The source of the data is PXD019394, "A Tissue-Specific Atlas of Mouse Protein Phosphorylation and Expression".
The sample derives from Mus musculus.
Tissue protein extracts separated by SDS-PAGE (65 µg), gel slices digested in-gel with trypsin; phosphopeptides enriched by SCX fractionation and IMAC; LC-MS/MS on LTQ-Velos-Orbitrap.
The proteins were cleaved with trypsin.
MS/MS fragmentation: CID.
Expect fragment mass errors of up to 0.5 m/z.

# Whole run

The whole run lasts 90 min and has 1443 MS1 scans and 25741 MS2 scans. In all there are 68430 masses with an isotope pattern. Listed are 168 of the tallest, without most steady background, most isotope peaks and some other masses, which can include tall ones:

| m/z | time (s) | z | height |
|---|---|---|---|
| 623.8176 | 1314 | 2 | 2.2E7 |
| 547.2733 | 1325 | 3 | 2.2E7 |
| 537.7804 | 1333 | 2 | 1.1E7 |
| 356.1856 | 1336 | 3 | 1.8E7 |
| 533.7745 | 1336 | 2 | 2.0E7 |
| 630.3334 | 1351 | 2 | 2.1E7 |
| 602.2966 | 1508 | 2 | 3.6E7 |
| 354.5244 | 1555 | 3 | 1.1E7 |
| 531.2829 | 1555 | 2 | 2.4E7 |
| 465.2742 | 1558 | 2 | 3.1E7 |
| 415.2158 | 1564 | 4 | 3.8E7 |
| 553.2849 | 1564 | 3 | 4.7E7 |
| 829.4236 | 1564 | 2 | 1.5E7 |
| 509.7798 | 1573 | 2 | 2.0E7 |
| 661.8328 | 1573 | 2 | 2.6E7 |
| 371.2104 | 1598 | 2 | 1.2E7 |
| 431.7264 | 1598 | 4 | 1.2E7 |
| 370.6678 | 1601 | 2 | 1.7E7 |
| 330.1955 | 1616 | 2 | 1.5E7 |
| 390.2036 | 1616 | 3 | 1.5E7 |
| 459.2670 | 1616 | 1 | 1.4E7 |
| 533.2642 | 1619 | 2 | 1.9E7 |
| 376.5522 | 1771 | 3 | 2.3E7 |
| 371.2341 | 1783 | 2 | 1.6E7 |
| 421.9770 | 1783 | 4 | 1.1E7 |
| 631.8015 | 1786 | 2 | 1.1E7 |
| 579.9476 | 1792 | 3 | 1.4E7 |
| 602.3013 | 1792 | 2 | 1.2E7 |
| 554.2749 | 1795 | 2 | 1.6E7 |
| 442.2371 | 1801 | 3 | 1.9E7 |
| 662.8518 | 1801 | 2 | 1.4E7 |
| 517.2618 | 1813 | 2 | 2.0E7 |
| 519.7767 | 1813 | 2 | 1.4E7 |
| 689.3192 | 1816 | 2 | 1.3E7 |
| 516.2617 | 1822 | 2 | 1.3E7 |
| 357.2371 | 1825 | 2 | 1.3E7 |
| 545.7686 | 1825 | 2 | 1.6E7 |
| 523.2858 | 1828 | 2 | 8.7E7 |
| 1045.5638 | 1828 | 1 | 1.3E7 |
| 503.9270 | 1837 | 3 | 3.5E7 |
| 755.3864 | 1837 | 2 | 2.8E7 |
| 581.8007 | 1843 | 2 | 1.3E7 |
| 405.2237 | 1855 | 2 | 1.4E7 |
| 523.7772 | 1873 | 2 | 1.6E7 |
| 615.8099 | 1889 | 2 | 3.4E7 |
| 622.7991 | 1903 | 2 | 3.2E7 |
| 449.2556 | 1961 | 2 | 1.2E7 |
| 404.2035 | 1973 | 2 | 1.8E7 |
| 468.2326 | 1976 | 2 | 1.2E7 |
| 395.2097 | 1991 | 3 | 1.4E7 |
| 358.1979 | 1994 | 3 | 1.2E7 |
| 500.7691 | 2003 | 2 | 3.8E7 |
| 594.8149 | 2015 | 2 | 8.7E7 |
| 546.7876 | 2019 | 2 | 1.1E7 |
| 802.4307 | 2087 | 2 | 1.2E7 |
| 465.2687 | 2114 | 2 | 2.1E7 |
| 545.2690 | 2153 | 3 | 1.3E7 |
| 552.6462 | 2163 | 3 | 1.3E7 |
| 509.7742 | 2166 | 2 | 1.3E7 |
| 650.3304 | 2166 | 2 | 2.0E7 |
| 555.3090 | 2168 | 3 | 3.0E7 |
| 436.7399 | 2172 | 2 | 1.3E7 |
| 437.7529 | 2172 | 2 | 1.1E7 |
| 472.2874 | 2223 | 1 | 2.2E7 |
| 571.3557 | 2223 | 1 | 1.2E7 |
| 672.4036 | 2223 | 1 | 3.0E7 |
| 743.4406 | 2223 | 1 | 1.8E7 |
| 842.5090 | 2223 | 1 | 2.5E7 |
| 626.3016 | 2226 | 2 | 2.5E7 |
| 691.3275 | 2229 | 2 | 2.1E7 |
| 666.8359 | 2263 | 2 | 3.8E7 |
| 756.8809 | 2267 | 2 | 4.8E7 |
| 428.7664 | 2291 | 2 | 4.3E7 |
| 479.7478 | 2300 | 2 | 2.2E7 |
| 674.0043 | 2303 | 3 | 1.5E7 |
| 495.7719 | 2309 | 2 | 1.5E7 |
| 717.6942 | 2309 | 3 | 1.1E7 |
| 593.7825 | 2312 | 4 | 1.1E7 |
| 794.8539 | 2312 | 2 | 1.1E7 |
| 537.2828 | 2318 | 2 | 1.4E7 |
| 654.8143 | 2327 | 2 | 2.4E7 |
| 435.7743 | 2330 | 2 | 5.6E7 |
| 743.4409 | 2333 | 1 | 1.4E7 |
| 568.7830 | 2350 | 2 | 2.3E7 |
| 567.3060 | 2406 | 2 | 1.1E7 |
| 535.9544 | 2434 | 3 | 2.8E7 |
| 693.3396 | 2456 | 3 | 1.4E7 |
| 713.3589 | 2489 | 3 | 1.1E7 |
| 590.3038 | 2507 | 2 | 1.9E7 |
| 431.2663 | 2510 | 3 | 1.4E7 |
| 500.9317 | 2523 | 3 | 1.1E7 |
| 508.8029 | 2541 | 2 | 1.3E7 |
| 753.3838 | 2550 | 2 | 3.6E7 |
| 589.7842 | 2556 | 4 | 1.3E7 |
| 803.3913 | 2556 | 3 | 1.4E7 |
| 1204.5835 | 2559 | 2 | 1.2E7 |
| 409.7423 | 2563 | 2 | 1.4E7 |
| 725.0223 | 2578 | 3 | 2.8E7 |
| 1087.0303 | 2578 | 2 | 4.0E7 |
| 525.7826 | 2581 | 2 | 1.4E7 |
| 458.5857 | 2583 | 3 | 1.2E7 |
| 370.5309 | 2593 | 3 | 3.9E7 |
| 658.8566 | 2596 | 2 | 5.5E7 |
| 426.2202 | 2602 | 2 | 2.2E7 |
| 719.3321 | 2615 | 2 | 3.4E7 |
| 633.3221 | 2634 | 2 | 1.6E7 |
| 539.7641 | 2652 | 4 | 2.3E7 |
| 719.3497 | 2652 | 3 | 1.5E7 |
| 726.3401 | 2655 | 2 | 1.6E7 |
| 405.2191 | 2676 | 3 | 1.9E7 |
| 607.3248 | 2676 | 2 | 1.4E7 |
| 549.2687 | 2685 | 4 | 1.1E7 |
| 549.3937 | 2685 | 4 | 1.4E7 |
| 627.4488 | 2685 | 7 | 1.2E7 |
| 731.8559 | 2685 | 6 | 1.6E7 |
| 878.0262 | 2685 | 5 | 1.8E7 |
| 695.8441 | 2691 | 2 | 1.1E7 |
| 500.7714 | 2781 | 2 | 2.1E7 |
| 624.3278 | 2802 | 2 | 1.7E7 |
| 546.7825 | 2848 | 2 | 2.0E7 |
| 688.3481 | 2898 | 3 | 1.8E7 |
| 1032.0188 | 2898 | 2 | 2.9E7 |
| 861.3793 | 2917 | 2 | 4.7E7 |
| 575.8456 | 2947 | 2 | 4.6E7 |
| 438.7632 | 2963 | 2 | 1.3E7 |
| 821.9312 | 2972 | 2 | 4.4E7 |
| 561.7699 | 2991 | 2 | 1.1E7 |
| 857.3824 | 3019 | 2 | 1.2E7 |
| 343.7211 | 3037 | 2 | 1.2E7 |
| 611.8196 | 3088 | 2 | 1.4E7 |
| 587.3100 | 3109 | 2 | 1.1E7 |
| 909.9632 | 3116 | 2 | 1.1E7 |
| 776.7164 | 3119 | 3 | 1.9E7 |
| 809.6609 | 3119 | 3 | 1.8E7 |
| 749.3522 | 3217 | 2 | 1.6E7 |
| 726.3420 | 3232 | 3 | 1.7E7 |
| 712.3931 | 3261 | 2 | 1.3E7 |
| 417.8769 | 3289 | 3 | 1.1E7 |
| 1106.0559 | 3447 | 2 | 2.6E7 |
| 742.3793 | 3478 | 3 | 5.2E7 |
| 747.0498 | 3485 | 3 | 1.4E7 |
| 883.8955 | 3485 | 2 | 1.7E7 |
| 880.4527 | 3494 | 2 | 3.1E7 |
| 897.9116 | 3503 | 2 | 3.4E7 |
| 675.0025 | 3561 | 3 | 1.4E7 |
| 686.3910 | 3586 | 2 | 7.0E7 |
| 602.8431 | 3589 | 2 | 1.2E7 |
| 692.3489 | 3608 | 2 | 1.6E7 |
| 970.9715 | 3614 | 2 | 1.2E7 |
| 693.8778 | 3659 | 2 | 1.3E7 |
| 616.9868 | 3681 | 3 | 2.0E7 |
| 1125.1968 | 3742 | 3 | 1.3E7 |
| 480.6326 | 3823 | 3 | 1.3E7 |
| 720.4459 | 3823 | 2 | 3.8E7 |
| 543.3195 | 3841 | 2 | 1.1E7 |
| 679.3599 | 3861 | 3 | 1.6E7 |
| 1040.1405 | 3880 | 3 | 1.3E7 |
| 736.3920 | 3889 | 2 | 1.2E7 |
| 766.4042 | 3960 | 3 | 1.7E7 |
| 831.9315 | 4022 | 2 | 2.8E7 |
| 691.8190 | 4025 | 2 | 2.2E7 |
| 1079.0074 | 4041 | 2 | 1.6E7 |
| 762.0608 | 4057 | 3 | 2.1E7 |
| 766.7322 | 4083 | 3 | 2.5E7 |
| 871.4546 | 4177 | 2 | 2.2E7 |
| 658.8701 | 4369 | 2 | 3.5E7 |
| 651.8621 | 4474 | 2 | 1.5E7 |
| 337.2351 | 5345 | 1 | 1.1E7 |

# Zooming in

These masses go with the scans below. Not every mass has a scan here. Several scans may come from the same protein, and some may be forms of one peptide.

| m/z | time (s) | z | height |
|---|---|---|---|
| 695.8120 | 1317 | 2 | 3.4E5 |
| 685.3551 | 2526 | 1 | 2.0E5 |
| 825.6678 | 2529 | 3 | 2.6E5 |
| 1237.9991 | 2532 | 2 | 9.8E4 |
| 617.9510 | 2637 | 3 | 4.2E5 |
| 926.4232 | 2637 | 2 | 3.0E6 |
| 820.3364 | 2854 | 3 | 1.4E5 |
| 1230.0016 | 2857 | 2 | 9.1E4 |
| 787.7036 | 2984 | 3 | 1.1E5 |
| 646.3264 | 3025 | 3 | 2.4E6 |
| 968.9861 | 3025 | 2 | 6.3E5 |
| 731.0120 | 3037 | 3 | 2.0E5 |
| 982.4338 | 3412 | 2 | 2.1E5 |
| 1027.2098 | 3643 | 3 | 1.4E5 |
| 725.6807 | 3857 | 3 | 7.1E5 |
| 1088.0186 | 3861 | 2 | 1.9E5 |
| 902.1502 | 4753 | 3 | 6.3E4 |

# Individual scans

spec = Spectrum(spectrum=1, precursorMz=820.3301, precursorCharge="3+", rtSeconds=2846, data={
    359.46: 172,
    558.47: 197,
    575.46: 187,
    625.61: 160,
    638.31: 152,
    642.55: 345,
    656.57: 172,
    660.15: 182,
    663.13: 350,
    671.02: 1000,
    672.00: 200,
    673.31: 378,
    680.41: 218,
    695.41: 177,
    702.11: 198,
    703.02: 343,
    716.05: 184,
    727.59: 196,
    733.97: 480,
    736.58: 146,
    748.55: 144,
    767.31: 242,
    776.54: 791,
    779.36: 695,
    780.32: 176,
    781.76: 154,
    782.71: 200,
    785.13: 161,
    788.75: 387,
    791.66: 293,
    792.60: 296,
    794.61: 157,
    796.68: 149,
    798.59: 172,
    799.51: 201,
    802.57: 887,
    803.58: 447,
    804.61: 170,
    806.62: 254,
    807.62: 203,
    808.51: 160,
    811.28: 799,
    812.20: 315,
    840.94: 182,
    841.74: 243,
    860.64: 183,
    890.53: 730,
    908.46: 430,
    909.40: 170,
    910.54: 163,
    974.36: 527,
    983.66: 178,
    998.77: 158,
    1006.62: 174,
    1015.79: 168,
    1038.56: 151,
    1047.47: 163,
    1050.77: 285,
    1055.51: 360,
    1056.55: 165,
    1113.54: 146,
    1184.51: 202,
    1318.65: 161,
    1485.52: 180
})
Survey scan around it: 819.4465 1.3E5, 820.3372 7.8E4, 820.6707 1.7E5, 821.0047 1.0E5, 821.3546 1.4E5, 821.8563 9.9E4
Candidate peptides: {"AYMQGEVEFEDGEN[Deamidated]GEDGAASPR": "90%"}
Source protein: Inositol 1,4,5-trisphosphate-gated calcium channel ITPR1 (Itpr1, P11881)
Assigned peaks: 359.46 -> y3, 558.47 -> y6, 638.31 -> y13(2+), 673.31 -> y7, 680.41 -> b6, 703.02 -> y14(2+), 776.54 -> y15(2+), 779.36 -> b7, 780.32 -> b7 M+1, 802.57 -> y8, 803.58 -> y8 M+1, 840.94 -> y16(2+), 890.53 -> y17(2+), 908.46 -> b8, 909.40 -> b8 M+1, 974.36 -> y10, 983.66 -> y19(2+), 1006.62 -> b19-18(2+), 1015.79 -> b19(2+), 1038.56 -> b9-17 or y20-18(2+), 1047.47 -> y20(2+), 1055.51 -> b9, 1056.55 -> b9 M+1, 1184.51 -> b10, 1485.52 -> b13

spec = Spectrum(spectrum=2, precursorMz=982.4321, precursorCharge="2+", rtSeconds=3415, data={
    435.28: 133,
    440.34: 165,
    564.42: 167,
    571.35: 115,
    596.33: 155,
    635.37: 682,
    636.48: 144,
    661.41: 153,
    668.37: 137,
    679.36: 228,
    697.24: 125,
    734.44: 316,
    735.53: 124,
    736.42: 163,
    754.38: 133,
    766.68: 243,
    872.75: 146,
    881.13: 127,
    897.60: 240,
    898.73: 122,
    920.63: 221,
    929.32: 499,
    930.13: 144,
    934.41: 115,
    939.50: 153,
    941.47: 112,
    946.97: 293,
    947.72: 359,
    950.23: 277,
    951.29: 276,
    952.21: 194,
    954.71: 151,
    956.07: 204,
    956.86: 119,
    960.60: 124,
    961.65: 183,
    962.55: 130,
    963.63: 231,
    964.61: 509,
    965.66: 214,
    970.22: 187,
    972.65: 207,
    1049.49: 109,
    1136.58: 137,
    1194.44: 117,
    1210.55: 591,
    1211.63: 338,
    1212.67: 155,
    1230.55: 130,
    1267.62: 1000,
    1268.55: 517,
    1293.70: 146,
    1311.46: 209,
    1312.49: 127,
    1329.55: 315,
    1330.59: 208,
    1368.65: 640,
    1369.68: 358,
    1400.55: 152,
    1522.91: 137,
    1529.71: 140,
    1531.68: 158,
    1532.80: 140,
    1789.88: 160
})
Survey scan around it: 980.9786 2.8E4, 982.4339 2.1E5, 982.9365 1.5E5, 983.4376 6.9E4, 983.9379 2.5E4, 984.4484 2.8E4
Candidate peptides: {"DSTEYTGPESYVAEM[Oxidation]IR": "99%"}
Source protein: Inositol 1,4,5-trisphosphate-gated calcium channel ITPR1 (Itpr1, P11881)
Assigned peaks: 435.28 -> y3, 564.42 -> y4, 596.33 -> b5, 635.37 -> y5, 636.48 -> y5 M+1, 679.36 -> b6-18, 697.24 -> b6, 734.44 -> y6, 735.53 -> y6 M+1, 736.42 -> b7-18, 754.38 -> b7, 766.68 -> y13(2+), 897.60 -> y7, 898.73 -> y7 M+1, 1049.49 -> b10-18, 1210.55 -> y10, 1211.63 -> y10 M+1, 1230.55 -> b11, 1267.62 -> y11, 1268.55 -> y11 M+1, 1311.46 -> b12-18, 1312.49 -> b12-18 M+1, 1329.55 -> b12, 1330.59 -> b12 M+1, 1368.65 -> y12, 1369.68 -> y12 M+1, 1400.55 -> b13, 1529.71 -> b14, 1531.68 -> y13, 1532.80 -> y13 M+1, 1789.88 -> b16

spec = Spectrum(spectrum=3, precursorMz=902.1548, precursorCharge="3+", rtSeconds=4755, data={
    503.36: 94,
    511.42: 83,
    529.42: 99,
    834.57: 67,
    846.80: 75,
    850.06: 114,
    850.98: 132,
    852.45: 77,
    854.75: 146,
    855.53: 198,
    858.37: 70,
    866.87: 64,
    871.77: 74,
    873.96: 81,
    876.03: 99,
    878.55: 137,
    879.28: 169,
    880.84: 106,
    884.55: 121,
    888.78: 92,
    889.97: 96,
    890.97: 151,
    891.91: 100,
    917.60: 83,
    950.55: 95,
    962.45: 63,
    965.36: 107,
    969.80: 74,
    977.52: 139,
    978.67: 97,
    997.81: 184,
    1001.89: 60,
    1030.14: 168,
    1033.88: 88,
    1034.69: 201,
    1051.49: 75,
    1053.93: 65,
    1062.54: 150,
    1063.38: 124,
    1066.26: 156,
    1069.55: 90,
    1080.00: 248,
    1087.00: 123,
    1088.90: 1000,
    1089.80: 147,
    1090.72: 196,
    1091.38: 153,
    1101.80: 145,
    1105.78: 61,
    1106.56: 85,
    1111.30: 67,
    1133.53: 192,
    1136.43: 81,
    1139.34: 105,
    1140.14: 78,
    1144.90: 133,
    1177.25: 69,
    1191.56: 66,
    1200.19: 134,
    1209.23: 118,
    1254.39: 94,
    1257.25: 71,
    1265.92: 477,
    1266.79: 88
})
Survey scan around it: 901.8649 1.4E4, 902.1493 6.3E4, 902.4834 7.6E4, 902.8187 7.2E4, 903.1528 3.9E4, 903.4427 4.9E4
Candidate peptides: {"SVLTQPGAYSPVLISQLTQM[Oxidation]ASQLR": "90%"}
Source protein: Protein transport protein Sec16A (Sec16a, E9QAT4)
Assigned peaks: 503.36 -> y4, 850.98 -> y15(2+), 1066.26 -> b20(2+), 1088.90 -> y20(2+), 1101.80 -> b21(2+), 1144.90 -> b22(2+), 1191.56 -> y10, 1209.23 -> b23(2+), 1265.92 -> b24(2+)

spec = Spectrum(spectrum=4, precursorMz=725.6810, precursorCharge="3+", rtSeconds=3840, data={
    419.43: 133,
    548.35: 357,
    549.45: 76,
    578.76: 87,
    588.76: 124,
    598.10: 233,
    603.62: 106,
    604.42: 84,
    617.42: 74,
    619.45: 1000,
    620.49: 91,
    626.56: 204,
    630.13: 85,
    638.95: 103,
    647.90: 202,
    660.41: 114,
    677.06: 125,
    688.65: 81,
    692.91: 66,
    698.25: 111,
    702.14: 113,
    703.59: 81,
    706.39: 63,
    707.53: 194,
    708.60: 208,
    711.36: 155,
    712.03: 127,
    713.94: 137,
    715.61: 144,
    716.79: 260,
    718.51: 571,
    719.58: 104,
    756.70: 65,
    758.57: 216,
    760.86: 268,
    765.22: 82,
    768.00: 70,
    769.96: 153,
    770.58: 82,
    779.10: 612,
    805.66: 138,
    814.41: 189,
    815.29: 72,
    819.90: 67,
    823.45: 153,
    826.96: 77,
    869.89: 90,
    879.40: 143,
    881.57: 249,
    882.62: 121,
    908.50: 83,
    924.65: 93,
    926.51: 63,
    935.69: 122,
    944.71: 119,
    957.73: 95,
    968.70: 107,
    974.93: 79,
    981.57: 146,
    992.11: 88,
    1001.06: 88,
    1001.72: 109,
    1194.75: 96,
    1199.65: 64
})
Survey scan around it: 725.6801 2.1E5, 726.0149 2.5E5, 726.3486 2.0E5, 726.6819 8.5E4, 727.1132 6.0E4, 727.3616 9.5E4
Candidate peptides: {"VKDSTEYTGPESYVAEMIR": "99%"}
Source protein: Inositol 1,4,5-trisphosphate-gated calcium channel ITPR1 (Itpr1, P11881)
Assigned peaks: 419.43 -> y3, 548.35 -> y4, 598.10 -> y10(2+), 617.42 -> y11-18(2+), 619.45 -> y5, 620.49 -> y5 M+1, 626.56 -> y11(2+), 638.95 -> b12-18(2+), 647.90 -> b12(2+), 660.41 -> b6, 677.06 -> y12(2+), 692.91 -> y18(3+), 718.51 -> y6, 719.58 -> y6 M+1, 758.57 -> y13(2+), 769.96 -> b14-18(2+), 779.10 -> b14(2+), 823.45 -> b7, 881.57 -> y7, 882.62 -> y7 M+1, 924.65 -> b8, 935.69 -> b17-18(2+), 944.71 -> b17(2+), 968.70 -> y8, 981.57 -> b9, 992.11 -> b18-18(2+), 1001.06 -> b18(2+), 1194.75 -> y10

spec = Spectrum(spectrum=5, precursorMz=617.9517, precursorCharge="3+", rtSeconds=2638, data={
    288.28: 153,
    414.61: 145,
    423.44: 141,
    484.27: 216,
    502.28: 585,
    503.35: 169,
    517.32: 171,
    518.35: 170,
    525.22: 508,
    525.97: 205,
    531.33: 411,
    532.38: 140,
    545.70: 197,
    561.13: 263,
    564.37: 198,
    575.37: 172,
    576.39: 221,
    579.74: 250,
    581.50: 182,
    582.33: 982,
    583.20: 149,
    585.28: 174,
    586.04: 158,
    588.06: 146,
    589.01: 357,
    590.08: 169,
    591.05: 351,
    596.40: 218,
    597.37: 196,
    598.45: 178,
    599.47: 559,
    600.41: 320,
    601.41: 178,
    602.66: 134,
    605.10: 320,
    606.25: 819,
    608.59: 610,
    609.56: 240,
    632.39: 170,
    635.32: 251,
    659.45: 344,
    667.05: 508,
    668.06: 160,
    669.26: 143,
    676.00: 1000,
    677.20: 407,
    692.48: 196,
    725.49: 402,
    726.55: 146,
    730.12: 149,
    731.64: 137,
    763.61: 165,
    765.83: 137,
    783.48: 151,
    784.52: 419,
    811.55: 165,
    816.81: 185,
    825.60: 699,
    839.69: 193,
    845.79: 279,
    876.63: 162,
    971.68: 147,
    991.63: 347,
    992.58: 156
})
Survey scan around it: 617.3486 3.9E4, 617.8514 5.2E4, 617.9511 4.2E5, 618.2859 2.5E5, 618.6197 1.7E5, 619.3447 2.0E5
Candidate peptides: {"AMSLVSSDSEGEQNELR": "99%"}
Source protein: Inositol 1,4,5-trisphosphate-gated calcium channel ITPR1 (Itpr1, P11881)
Assigned peaks: 288.28 -> y2, 423.44 -> y7(2+), 484.27 -> b5-18, 502.28 -> b5, 503.35 -> b5 M+1, 531.33 -> y4, 532.38 -> y4 M+1, 589.01 -> y10(2+), 632.39 -> y11(2+), 659.45 -> y5, 676.00 -> y12(2+), 725.49 -> y13(2+), 825.60 -> y15(2+), 839.69 -> b16(2+)

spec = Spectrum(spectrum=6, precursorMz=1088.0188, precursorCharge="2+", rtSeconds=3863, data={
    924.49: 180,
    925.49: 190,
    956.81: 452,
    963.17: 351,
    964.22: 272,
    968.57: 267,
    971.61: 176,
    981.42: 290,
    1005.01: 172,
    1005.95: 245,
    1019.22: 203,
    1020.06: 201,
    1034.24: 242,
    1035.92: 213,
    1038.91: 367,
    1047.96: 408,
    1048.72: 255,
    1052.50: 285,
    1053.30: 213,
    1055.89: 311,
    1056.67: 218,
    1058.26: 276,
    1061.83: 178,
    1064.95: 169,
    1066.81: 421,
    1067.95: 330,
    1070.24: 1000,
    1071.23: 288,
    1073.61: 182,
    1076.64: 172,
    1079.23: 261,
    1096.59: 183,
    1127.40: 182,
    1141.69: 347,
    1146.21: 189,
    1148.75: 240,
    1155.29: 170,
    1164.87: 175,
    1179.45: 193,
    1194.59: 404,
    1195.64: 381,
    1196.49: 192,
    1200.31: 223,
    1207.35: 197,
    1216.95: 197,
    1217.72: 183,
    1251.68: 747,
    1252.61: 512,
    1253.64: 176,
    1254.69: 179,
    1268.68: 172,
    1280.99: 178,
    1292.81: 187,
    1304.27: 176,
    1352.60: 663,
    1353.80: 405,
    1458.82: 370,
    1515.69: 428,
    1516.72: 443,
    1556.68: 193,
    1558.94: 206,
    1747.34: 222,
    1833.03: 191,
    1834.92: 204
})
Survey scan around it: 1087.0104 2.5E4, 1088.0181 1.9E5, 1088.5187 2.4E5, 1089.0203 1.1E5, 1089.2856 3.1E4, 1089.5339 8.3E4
Same neutral mass as scan 4, in a different charge state and at about the same time. Shared peaks include that scan's b8, b9, y8 and y10.
Candidate peptides: {"VKDSTEYTGPESYVAEMIR": "90%"}
Source protein: Inositol 1,4,5-trisphosphate-gated calcium channel ITPR1 (Itpr1, P11881)
Assigned peaks: 924.49 -> b8, 968.57 -> y8, 981.42 -> b9, 1038.91 -> y18(2+), 1079.23 -> precursor-18(2+), 1194.59 -> y10, 1195.64 -> y10 M+1, 1251.68 -> y11, 1252.61 -> y11 M+1, 1352.60 -> y12, 1353.80 -> y12 M+1, 1515.69 -> y13, 1516.72 -> y13 M+1, 1556.68 -> b14

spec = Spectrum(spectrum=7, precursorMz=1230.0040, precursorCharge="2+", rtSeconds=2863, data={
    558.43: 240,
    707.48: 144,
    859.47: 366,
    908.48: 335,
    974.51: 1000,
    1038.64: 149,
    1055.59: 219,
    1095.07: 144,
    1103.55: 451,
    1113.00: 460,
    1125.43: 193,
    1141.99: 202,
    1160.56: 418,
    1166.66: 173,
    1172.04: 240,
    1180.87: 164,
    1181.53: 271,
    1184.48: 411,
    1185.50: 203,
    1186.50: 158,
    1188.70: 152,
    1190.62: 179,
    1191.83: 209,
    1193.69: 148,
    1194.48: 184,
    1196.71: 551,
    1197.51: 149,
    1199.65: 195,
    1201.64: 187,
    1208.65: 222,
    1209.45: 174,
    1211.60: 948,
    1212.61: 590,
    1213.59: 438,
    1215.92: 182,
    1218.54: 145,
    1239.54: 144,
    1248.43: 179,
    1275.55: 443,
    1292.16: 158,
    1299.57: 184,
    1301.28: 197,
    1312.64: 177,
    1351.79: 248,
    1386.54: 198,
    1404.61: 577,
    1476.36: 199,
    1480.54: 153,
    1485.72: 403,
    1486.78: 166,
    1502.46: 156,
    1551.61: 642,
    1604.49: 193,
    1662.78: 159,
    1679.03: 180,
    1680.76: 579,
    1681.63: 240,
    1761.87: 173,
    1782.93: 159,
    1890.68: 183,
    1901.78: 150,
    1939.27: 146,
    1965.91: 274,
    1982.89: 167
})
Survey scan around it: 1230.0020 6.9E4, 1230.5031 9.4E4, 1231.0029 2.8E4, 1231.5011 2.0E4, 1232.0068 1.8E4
Same neutral mass as scan 1, in a different charge state and at about the same time. Recurring here: that scan's b8, b9, b10, b13, y6 and y10.
Candidate peptides: {"AYMQGEVEFEDGEN[Deamidated]GEDGAASPR": "99%"}
Source protein: Inositol 1,4,5-trisphosphate-gated calcium channel ITPR1 (Itpr1, P11881)
Assigned peaks: 558.43 -> y6, 859.47 -> y9, 908.48 -> b8, 974.51 -> y10, 1038.64 -> b9-17 or y20-18(2+), 1055.59 -> b9, 1103.55 -> y11, 1113.00 -> y21(2+), 1160.56 -> y12, 1166.66 -> b10-18, 1184.48 -> b10, 1185.50 -> b10 M+1, 1194.48 -> y22(2+), 1275.55 -> y13, 1299.57 -> b11, 1404.61 -> y14, 1485.72 -> b13, 1486.78 -> b13 M+1, 1551.61 -> y15, 1662.78 -> y16-18, 1680.76 -> y16, 1681.63 -> y16 M+1, 1761.87 -> y17-18, 1901.78 -> b17, 1965.91 -> y19

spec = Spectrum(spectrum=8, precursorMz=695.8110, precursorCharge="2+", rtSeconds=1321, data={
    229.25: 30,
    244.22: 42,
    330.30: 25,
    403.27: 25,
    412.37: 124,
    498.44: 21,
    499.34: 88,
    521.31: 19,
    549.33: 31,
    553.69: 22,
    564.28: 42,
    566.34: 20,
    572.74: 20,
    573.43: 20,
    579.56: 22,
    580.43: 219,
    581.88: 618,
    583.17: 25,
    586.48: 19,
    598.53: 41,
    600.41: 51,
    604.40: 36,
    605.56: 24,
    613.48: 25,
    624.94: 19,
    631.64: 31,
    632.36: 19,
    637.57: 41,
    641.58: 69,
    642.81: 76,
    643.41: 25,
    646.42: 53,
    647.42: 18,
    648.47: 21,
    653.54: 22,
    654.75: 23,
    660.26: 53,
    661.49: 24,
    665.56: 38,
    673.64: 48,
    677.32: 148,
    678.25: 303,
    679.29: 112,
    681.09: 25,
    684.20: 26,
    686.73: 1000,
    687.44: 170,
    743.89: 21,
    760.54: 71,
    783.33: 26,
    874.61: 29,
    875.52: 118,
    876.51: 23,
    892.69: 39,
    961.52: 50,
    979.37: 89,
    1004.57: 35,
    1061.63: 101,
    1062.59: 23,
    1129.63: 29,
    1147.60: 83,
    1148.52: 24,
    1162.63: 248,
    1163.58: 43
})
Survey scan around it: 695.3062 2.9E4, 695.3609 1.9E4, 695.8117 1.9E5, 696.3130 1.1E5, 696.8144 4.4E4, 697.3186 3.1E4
Candidate peptides: {"VETGEN[Deamidated]C[Carbamidomethyl]TSPAPK": "99%"}
Source protein: Inositol 1,4,5-trisphosphate-gated calcium channel ITPR1 (Itpr1, P11881)
Assigned peaks: 229.25 -> b2, 244.22 -> y2, 330.30 -> b3, 412.37 -> y4, 498.44 -> b5-18, 499.34 -> y5, 581.88 -> y11(2+), 600.41 -> y6, 646.42 -> y12(2+), 686.73 -> precursor-18(2+), 760.54 -> y7, 875.52 -> y8, 876.51 -> y8 M+1, 961.52 -> b9-18, 979.37 -> b9, 1004.57 -> y9, 1061.63 -> y10, 1062.59 -> y10 M+1, 1129.63 -> b11-18, 1147.60 -> b11, 1148.52 -> b11 M+1, 1162.63 -> y11, 1163.58 -> y11 M+1

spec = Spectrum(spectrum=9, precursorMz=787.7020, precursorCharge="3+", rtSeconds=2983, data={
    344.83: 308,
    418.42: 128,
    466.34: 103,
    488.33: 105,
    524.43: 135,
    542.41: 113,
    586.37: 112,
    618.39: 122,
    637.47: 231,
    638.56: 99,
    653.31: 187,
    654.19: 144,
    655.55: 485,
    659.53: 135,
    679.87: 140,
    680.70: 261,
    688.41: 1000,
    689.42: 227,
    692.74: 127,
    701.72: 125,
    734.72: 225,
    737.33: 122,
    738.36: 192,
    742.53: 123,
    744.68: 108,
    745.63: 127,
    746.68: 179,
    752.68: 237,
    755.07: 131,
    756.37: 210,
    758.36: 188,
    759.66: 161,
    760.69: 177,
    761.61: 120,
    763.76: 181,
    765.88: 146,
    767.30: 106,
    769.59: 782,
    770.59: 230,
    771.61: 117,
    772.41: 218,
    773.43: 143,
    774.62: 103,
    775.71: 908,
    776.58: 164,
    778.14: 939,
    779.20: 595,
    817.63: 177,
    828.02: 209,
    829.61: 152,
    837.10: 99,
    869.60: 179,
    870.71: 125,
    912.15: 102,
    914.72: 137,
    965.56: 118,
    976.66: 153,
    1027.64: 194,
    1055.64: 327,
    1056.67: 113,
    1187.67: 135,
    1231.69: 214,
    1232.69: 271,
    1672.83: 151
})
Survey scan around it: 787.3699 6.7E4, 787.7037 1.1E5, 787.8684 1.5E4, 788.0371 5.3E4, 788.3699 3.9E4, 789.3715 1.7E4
Candidate peptides: {"QIQEGTVLWSQDGTEPQQC[Carbamidomethyl]R picked at isotope +1": "75%"}
Source protein: Protein transport protein Sec16A (Sec16a, E9QAT4), if the peptide is right
Assigned peaks: 344.83 -> y5(2+), 488.33 -> y8(2+), 653.31 -> y11(2+), 688.41 -> y5, 689.42 -> y5 M+1, 746.68 -> y12(2+), 756.37 -> b7, 772.41 -> b14(2+), 817.63 -> y6, 828.02 -> b15-18(2+), 837.10 -> b15(2+), 869.60 -> b8, 870.71 -> b8 M+1, 1027.64 -> a9, 1055.64 -> b9, 1056.67 -> b9 M+1, 1672.83 -> b15

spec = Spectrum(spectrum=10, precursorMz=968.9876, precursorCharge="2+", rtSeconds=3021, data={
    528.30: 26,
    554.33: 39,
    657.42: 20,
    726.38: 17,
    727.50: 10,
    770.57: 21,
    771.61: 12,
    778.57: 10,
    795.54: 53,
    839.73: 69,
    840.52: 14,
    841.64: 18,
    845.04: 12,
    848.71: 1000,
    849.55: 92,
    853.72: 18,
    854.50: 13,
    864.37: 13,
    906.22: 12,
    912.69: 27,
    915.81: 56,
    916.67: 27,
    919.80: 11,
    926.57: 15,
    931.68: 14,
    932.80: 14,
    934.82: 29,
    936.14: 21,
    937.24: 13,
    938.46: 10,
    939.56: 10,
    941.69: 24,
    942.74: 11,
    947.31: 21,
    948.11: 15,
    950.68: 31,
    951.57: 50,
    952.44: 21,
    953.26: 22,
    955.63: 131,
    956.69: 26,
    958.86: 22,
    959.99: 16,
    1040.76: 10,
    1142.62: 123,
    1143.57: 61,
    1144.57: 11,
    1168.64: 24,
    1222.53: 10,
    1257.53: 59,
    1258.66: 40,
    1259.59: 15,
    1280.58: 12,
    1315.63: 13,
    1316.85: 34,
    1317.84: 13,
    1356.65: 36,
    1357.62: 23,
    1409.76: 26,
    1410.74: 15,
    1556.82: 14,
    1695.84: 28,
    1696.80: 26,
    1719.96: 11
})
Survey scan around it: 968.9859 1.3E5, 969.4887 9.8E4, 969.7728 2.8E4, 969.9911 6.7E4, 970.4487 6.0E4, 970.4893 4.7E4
Candidate peptides: {"LKPGGQVDGDEALEFYAK": "99%"}
Source protein: Inositol 1,4,5-trisphosphate-gated calcium channel ITPR1 (Itpr1, P11881)
Assigned peaks: 528.30 -> y4, 657.42 -> y5, 770.57 -> y6, 771.61 -> y6 M+1, 795.54 -> b8, 848.71 -> y16(2+), 912.69 -> y17(2+), 1142.62 -> y10, 1143.57 -> y10 M+1, 1257.53 -> y11, 1258.66 -> y11 M+1, 1356.65 -> y12, 1357.62 -> y12 M+1, 1409.76 -> b14, 1410.74 -> b14 M+1, 1556.82 -> b15, 1695.84 -> y16, 1696.80 -> y16 M+1

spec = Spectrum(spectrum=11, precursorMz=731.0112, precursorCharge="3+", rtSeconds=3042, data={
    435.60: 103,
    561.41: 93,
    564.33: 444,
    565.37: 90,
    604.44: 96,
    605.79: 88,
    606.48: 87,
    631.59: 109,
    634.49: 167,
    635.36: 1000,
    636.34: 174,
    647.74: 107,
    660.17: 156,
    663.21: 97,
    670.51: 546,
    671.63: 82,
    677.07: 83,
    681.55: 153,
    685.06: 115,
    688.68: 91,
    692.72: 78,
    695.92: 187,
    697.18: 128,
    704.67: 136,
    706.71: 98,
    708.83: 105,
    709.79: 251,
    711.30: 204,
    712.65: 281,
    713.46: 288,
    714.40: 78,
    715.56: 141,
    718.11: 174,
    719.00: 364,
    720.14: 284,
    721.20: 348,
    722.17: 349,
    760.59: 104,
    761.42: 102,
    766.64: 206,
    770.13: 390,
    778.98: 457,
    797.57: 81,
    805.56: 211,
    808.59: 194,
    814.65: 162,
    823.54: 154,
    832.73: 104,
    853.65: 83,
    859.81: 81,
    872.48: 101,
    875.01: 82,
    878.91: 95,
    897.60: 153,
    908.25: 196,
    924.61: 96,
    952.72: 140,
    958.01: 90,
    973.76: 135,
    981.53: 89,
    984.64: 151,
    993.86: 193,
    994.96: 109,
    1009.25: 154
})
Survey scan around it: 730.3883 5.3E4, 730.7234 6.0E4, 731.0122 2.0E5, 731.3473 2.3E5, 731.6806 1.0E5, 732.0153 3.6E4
Against scan 6, this peptide measures about 15.99 Da heavier. Shared peaks include scan 6's b8 and b9. Shifted by that mass: that scan's y8 to 984.64.
Candidate peptides: {"VKDSTEYTGPESYVAEM[Oxidation]IR": "99%"}
Source protein: Inositol 1,4,5-trisphosphate-gated calcium channel ITPR1 (Itpr1, P11881)
Assigned peaks: 564.33 -> y4, 565.37 -> y4 M+1, 604.44 -> b11(2+), 605.79 -> y10(2+), 634.49 -> y11(2+), 635.36 -> y5, 636.34 -> y5 M+1, 647.74 -> b12(2+), 685.06 -> y12(2+), 766.64 -> y13(2+), 770.13 -> b14-18(2+), 778.98 -> b14(2+), 814.65 -> b15(2+), 823.54 -> b7, 878.91 -> b16(2+), 897.60 -> y7, 924.61 -> b8, 952.72 -> b17(2+), 981.53 -> b9, 984.64 -> y8, 1009.25 -> b18(2+)

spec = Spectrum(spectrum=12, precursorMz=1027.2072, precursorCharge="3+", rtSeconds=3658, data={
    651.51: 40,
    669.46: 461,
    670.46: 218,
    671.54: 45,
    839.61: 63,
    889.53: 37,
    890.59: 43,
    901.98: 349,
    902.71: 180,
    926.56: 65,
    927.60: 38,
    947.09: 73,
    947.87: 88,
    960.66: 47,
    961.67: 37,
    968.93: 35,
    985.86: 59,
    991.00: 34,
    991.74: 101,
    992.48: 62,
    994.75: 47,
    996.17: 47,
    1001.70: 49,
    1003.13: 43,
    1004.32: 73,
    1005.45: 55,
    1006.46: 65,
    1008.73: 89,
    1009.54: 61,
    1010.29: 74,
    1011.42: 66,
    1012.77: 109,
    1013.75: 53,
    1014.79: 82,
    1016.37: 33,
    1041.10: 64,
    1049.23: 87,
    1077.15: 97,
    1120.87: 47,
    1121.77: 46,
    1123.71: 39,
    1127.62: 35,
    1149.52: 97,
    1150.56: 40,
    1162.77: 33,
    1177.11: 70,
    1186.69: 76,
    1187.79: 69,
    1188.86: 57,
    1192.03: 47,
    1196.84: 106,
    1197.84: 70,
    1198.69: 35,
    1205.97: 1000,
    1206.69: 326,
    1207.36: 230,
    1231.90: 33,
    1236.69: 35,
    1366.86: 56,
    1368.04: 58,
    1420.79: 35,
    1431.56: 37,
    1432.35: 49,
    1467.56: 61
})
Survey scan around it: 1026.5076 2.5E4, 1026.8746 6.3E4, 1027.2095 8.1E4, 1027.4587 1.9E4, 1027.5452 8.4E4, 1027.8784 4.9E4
Candidate peptides: {"SDPAVLHPGQALPPTTLSLQESGLPPQEAK picked at isotope +1": "60%", "SDPAVLHPGQALPPTTLSLQ[Deamidated]ESGLPPQEAK": "5%", "SDPAVLHPGQ[Deamidated]ALPPTTLSLQESGLPPQEAK": "5%"}
Source protein: Protein transport protein Sec16A (Sec16a, E9QAT4), if the peptide is right
Assigned peaks for the first candidate: 669.46 -> y6, 670.46 -> y6 M+1, 926.56 -> y9, 927.60 -> y9 M+1, 947.09 -> y18(2+), 1012.77 -> b20(2+), 1077.15 -> b21(2+), 1149.52 -> b23(2+), 1186.69 -> b12, 1187.79 -> b12 M+1, 1196.84 -> b24-18(2+), 1205.97 -> b24(2+)

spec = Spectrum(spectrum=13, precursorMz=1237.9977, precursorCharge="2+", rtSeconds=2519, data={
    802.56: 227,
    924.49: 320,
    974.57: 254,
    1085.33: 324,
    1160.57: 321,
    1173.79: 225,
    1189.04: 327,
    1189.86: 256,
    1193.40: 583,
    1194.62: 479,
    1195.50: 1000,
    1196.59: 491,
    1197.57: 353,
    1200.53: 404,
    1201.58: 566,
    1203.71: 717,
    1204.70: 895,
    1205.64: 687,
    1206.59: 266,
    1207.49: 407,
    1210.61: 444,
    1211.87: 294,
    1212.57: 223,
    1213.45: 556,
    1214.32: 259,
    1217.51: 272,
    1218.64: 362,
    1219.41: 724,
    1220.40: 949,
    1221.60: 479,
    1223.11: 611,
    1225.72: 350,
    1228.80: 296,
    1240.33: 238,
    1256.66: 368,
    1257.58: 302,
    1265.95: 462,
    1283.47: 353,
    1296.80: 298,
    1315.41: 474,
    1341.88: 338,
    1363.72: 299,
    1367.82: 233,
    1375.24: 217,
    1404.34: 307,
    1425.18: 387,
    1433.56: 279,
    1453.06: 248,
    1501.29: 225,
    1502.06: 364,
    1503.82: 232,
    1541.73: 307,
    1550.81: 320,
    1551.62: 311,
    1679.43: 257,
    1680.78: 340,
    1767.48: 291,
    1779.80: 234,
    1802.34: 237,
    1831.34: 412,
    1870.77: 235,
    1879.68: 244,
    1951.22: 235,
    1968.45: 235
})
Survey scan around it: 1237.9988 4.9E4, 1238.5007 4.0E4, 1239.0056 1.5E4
Against scan 7, the neutral mass is about 15.99 Da heavier. The peaks in common include that scan's y10, y12, y14, y15 and y16. Shifted by that mass: that scan's b8 to 924.49, b10 to 1200.53, b11 to 1315.41.
Candidate peptides: {"AYM[Oxidation]QGEVEFEDGEN[Deamidated]GEDGAASPR": "85%"}
Source protein: Inositol 1,4,5-trisphosphate-gated calcium channel ITPR1 (Itpr1, P11881)
Assigned peaks: 802.56 -> y8, 924.49 -> b8, 974.57 -> y10, 1160.57 -> y12, 1200.53 -> b10, 1228.80 -> precursor-18(2+), 1315.41 -> b11, 1404.34 -> y14, 1551.62 -> y15, 1680.78 -> y16, 1779.80 -> y17

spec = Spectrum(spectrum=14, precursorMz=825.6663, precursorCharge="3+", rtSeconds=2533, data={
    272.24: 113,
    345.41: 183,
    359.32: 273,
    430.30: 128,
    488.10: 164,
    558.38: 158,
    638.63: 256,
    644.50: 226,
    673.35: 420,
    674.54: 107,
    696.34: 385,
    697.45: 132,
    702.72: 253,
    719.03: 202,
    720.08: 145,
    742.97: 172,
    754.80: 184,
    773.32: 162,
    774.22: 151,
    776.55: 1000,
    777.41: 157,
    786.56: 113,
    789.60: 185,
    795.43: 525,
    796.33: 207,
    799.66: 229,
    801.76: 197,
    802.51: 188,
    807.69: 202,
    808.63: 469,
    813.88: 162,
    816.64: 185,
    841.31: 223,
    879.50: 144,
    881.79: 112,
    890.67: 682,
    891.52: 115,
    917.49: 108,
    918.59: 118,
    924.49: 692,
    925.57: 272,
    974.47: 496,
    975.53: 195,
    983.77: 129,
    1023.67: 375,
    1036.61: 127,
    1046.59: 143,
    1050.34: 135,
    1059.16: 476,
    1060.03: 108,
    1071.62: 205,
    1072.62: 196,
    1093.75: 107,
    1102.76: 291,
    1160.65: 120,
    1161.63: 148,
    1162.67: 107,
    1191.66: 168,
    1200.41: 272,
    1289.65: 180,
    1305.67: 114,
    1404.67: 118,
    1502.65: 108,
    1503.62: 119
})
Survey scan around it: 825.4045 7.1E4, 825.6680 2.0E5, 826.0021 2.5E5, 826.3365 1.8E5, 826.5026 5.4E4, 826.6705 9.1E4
Same neutral mass as scan 13, in a different charge state and at about the same time. Shared peaks include scan 13's b8, y8, y10, y12 and y14.
Candidate peptides: {"AYM[Oxidation]QGEVEFEDGEN[Deamidated]GEDGAASPR": "95%"}
Source protein: Inositol 1,4,5-trisphosphate-gated calcium channel ITPR1 (Itpr1, P11881)
Assigned peaks: 272.24 -> y2, 359.32 -> y3, 430.30 -> y4, 558.38 -> y6, 638.63 -> y13(2+), 673.35 -> y7, 674.54 -> y7 M+1, 696.34 -> b6, 697.45 -> b6 M+1, 702.72 -> y14(2+), 776.55 -> y15(2+), 795.43 -> b7, 796.33 -> b7 M+1, 802.51 -> y8, 808.63 -> b14(2+), 890.67 -> y17(2+), 924.49 -> b8, 925.57 -> b8 M+1, 974.47 -> y10, 975.53 -> y10 M+1, 983.77 -> y19(2+), 1023.67 -> b19(2+), 1059.16 -> b20(2+), 1071.62 -> b9, 1102.76 -> b21(2+), 1160.65 -> y12, 1404.67 -> y14

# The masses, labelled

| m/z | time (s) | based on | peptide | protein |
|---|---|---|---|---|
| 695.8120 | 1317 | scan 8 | VETGEN[Deamidated]C[Carbamidomethyl]TSPAPK | Itpr1 |
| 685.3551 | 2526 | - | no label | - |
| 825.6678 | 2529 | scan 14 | AYM[Oxidation]QGEVEFEDGEN[Deamidated]GEDGAASPR | Itpr1 |
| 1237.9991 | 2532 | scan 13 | AYM[Oxidation]QGEVEFEDGEN[Deamidated]GEDGAASPR | Itpr1 |
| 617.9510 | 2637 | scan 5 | AMSLVSSDSEGEQNELR | Itpr1 |
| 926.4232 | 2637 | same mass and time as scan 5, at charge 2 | AMSLVSSDSEGEQNELR | Itpr1 |
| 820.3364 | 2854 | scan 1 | AYMQGEVEFEDGEN[Deamidated]GEDGAASPR | Itpr1 |
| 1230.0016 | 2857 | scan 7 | AYMQGEVEFEDGEN[Deamidated]GEDGAASPR | Itpr1 |
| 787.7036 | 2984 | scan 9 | QIQEGTVLWSQDGTEPQQC[Carbamidomethyl]R picked at isotope +1 (uncertain) | Sec16a, if the peptide is right |
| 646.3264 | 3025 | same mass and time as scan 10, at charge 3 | LKPGGQVDGDEALEFYAK | Itpr1 |
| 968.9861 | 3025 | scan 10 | LKPGGQVDGDEALEFYAK | Itpr1 |
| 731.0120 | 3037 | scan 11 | VKDSTEYTGPESYVAEM[Oxidation]IR | Itpr1 |
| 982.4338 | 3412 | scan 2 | DSTEYTGPESYVAEM[Oxidation]IR | Itpr1 |
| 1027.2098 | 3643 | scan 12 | SDPAVLHPGQALPPTTLSLQESGLPPQEAK picked at isotope +1 (uncertain) | Sec16a, if the peptide is right |
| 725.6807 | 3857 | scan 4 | VKDSTEYTGPESYVAEMIR | Itpr1 |
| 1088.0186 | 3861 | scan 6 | VKDSTEYTGPESYVAEMIR | Itpr1 |
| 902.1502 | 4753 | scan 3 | SVLTQPGAYSPVLISQLTQM[Oxidation]ASQLR | Sec16a |

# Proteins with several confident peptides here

- Scans 1, 2, 4, 5, 6, 7, 8, 10, 11, 13 and 14: 6 peptides of Inositol 1,4,5-trisphosphate-gated calcium channel ITPR1 (Itpr1, P11881). These scans cover residues 2127-2149, 2173-2190, 2498-2510, 2649-2667 and 2679-2695 of its 2749 residues.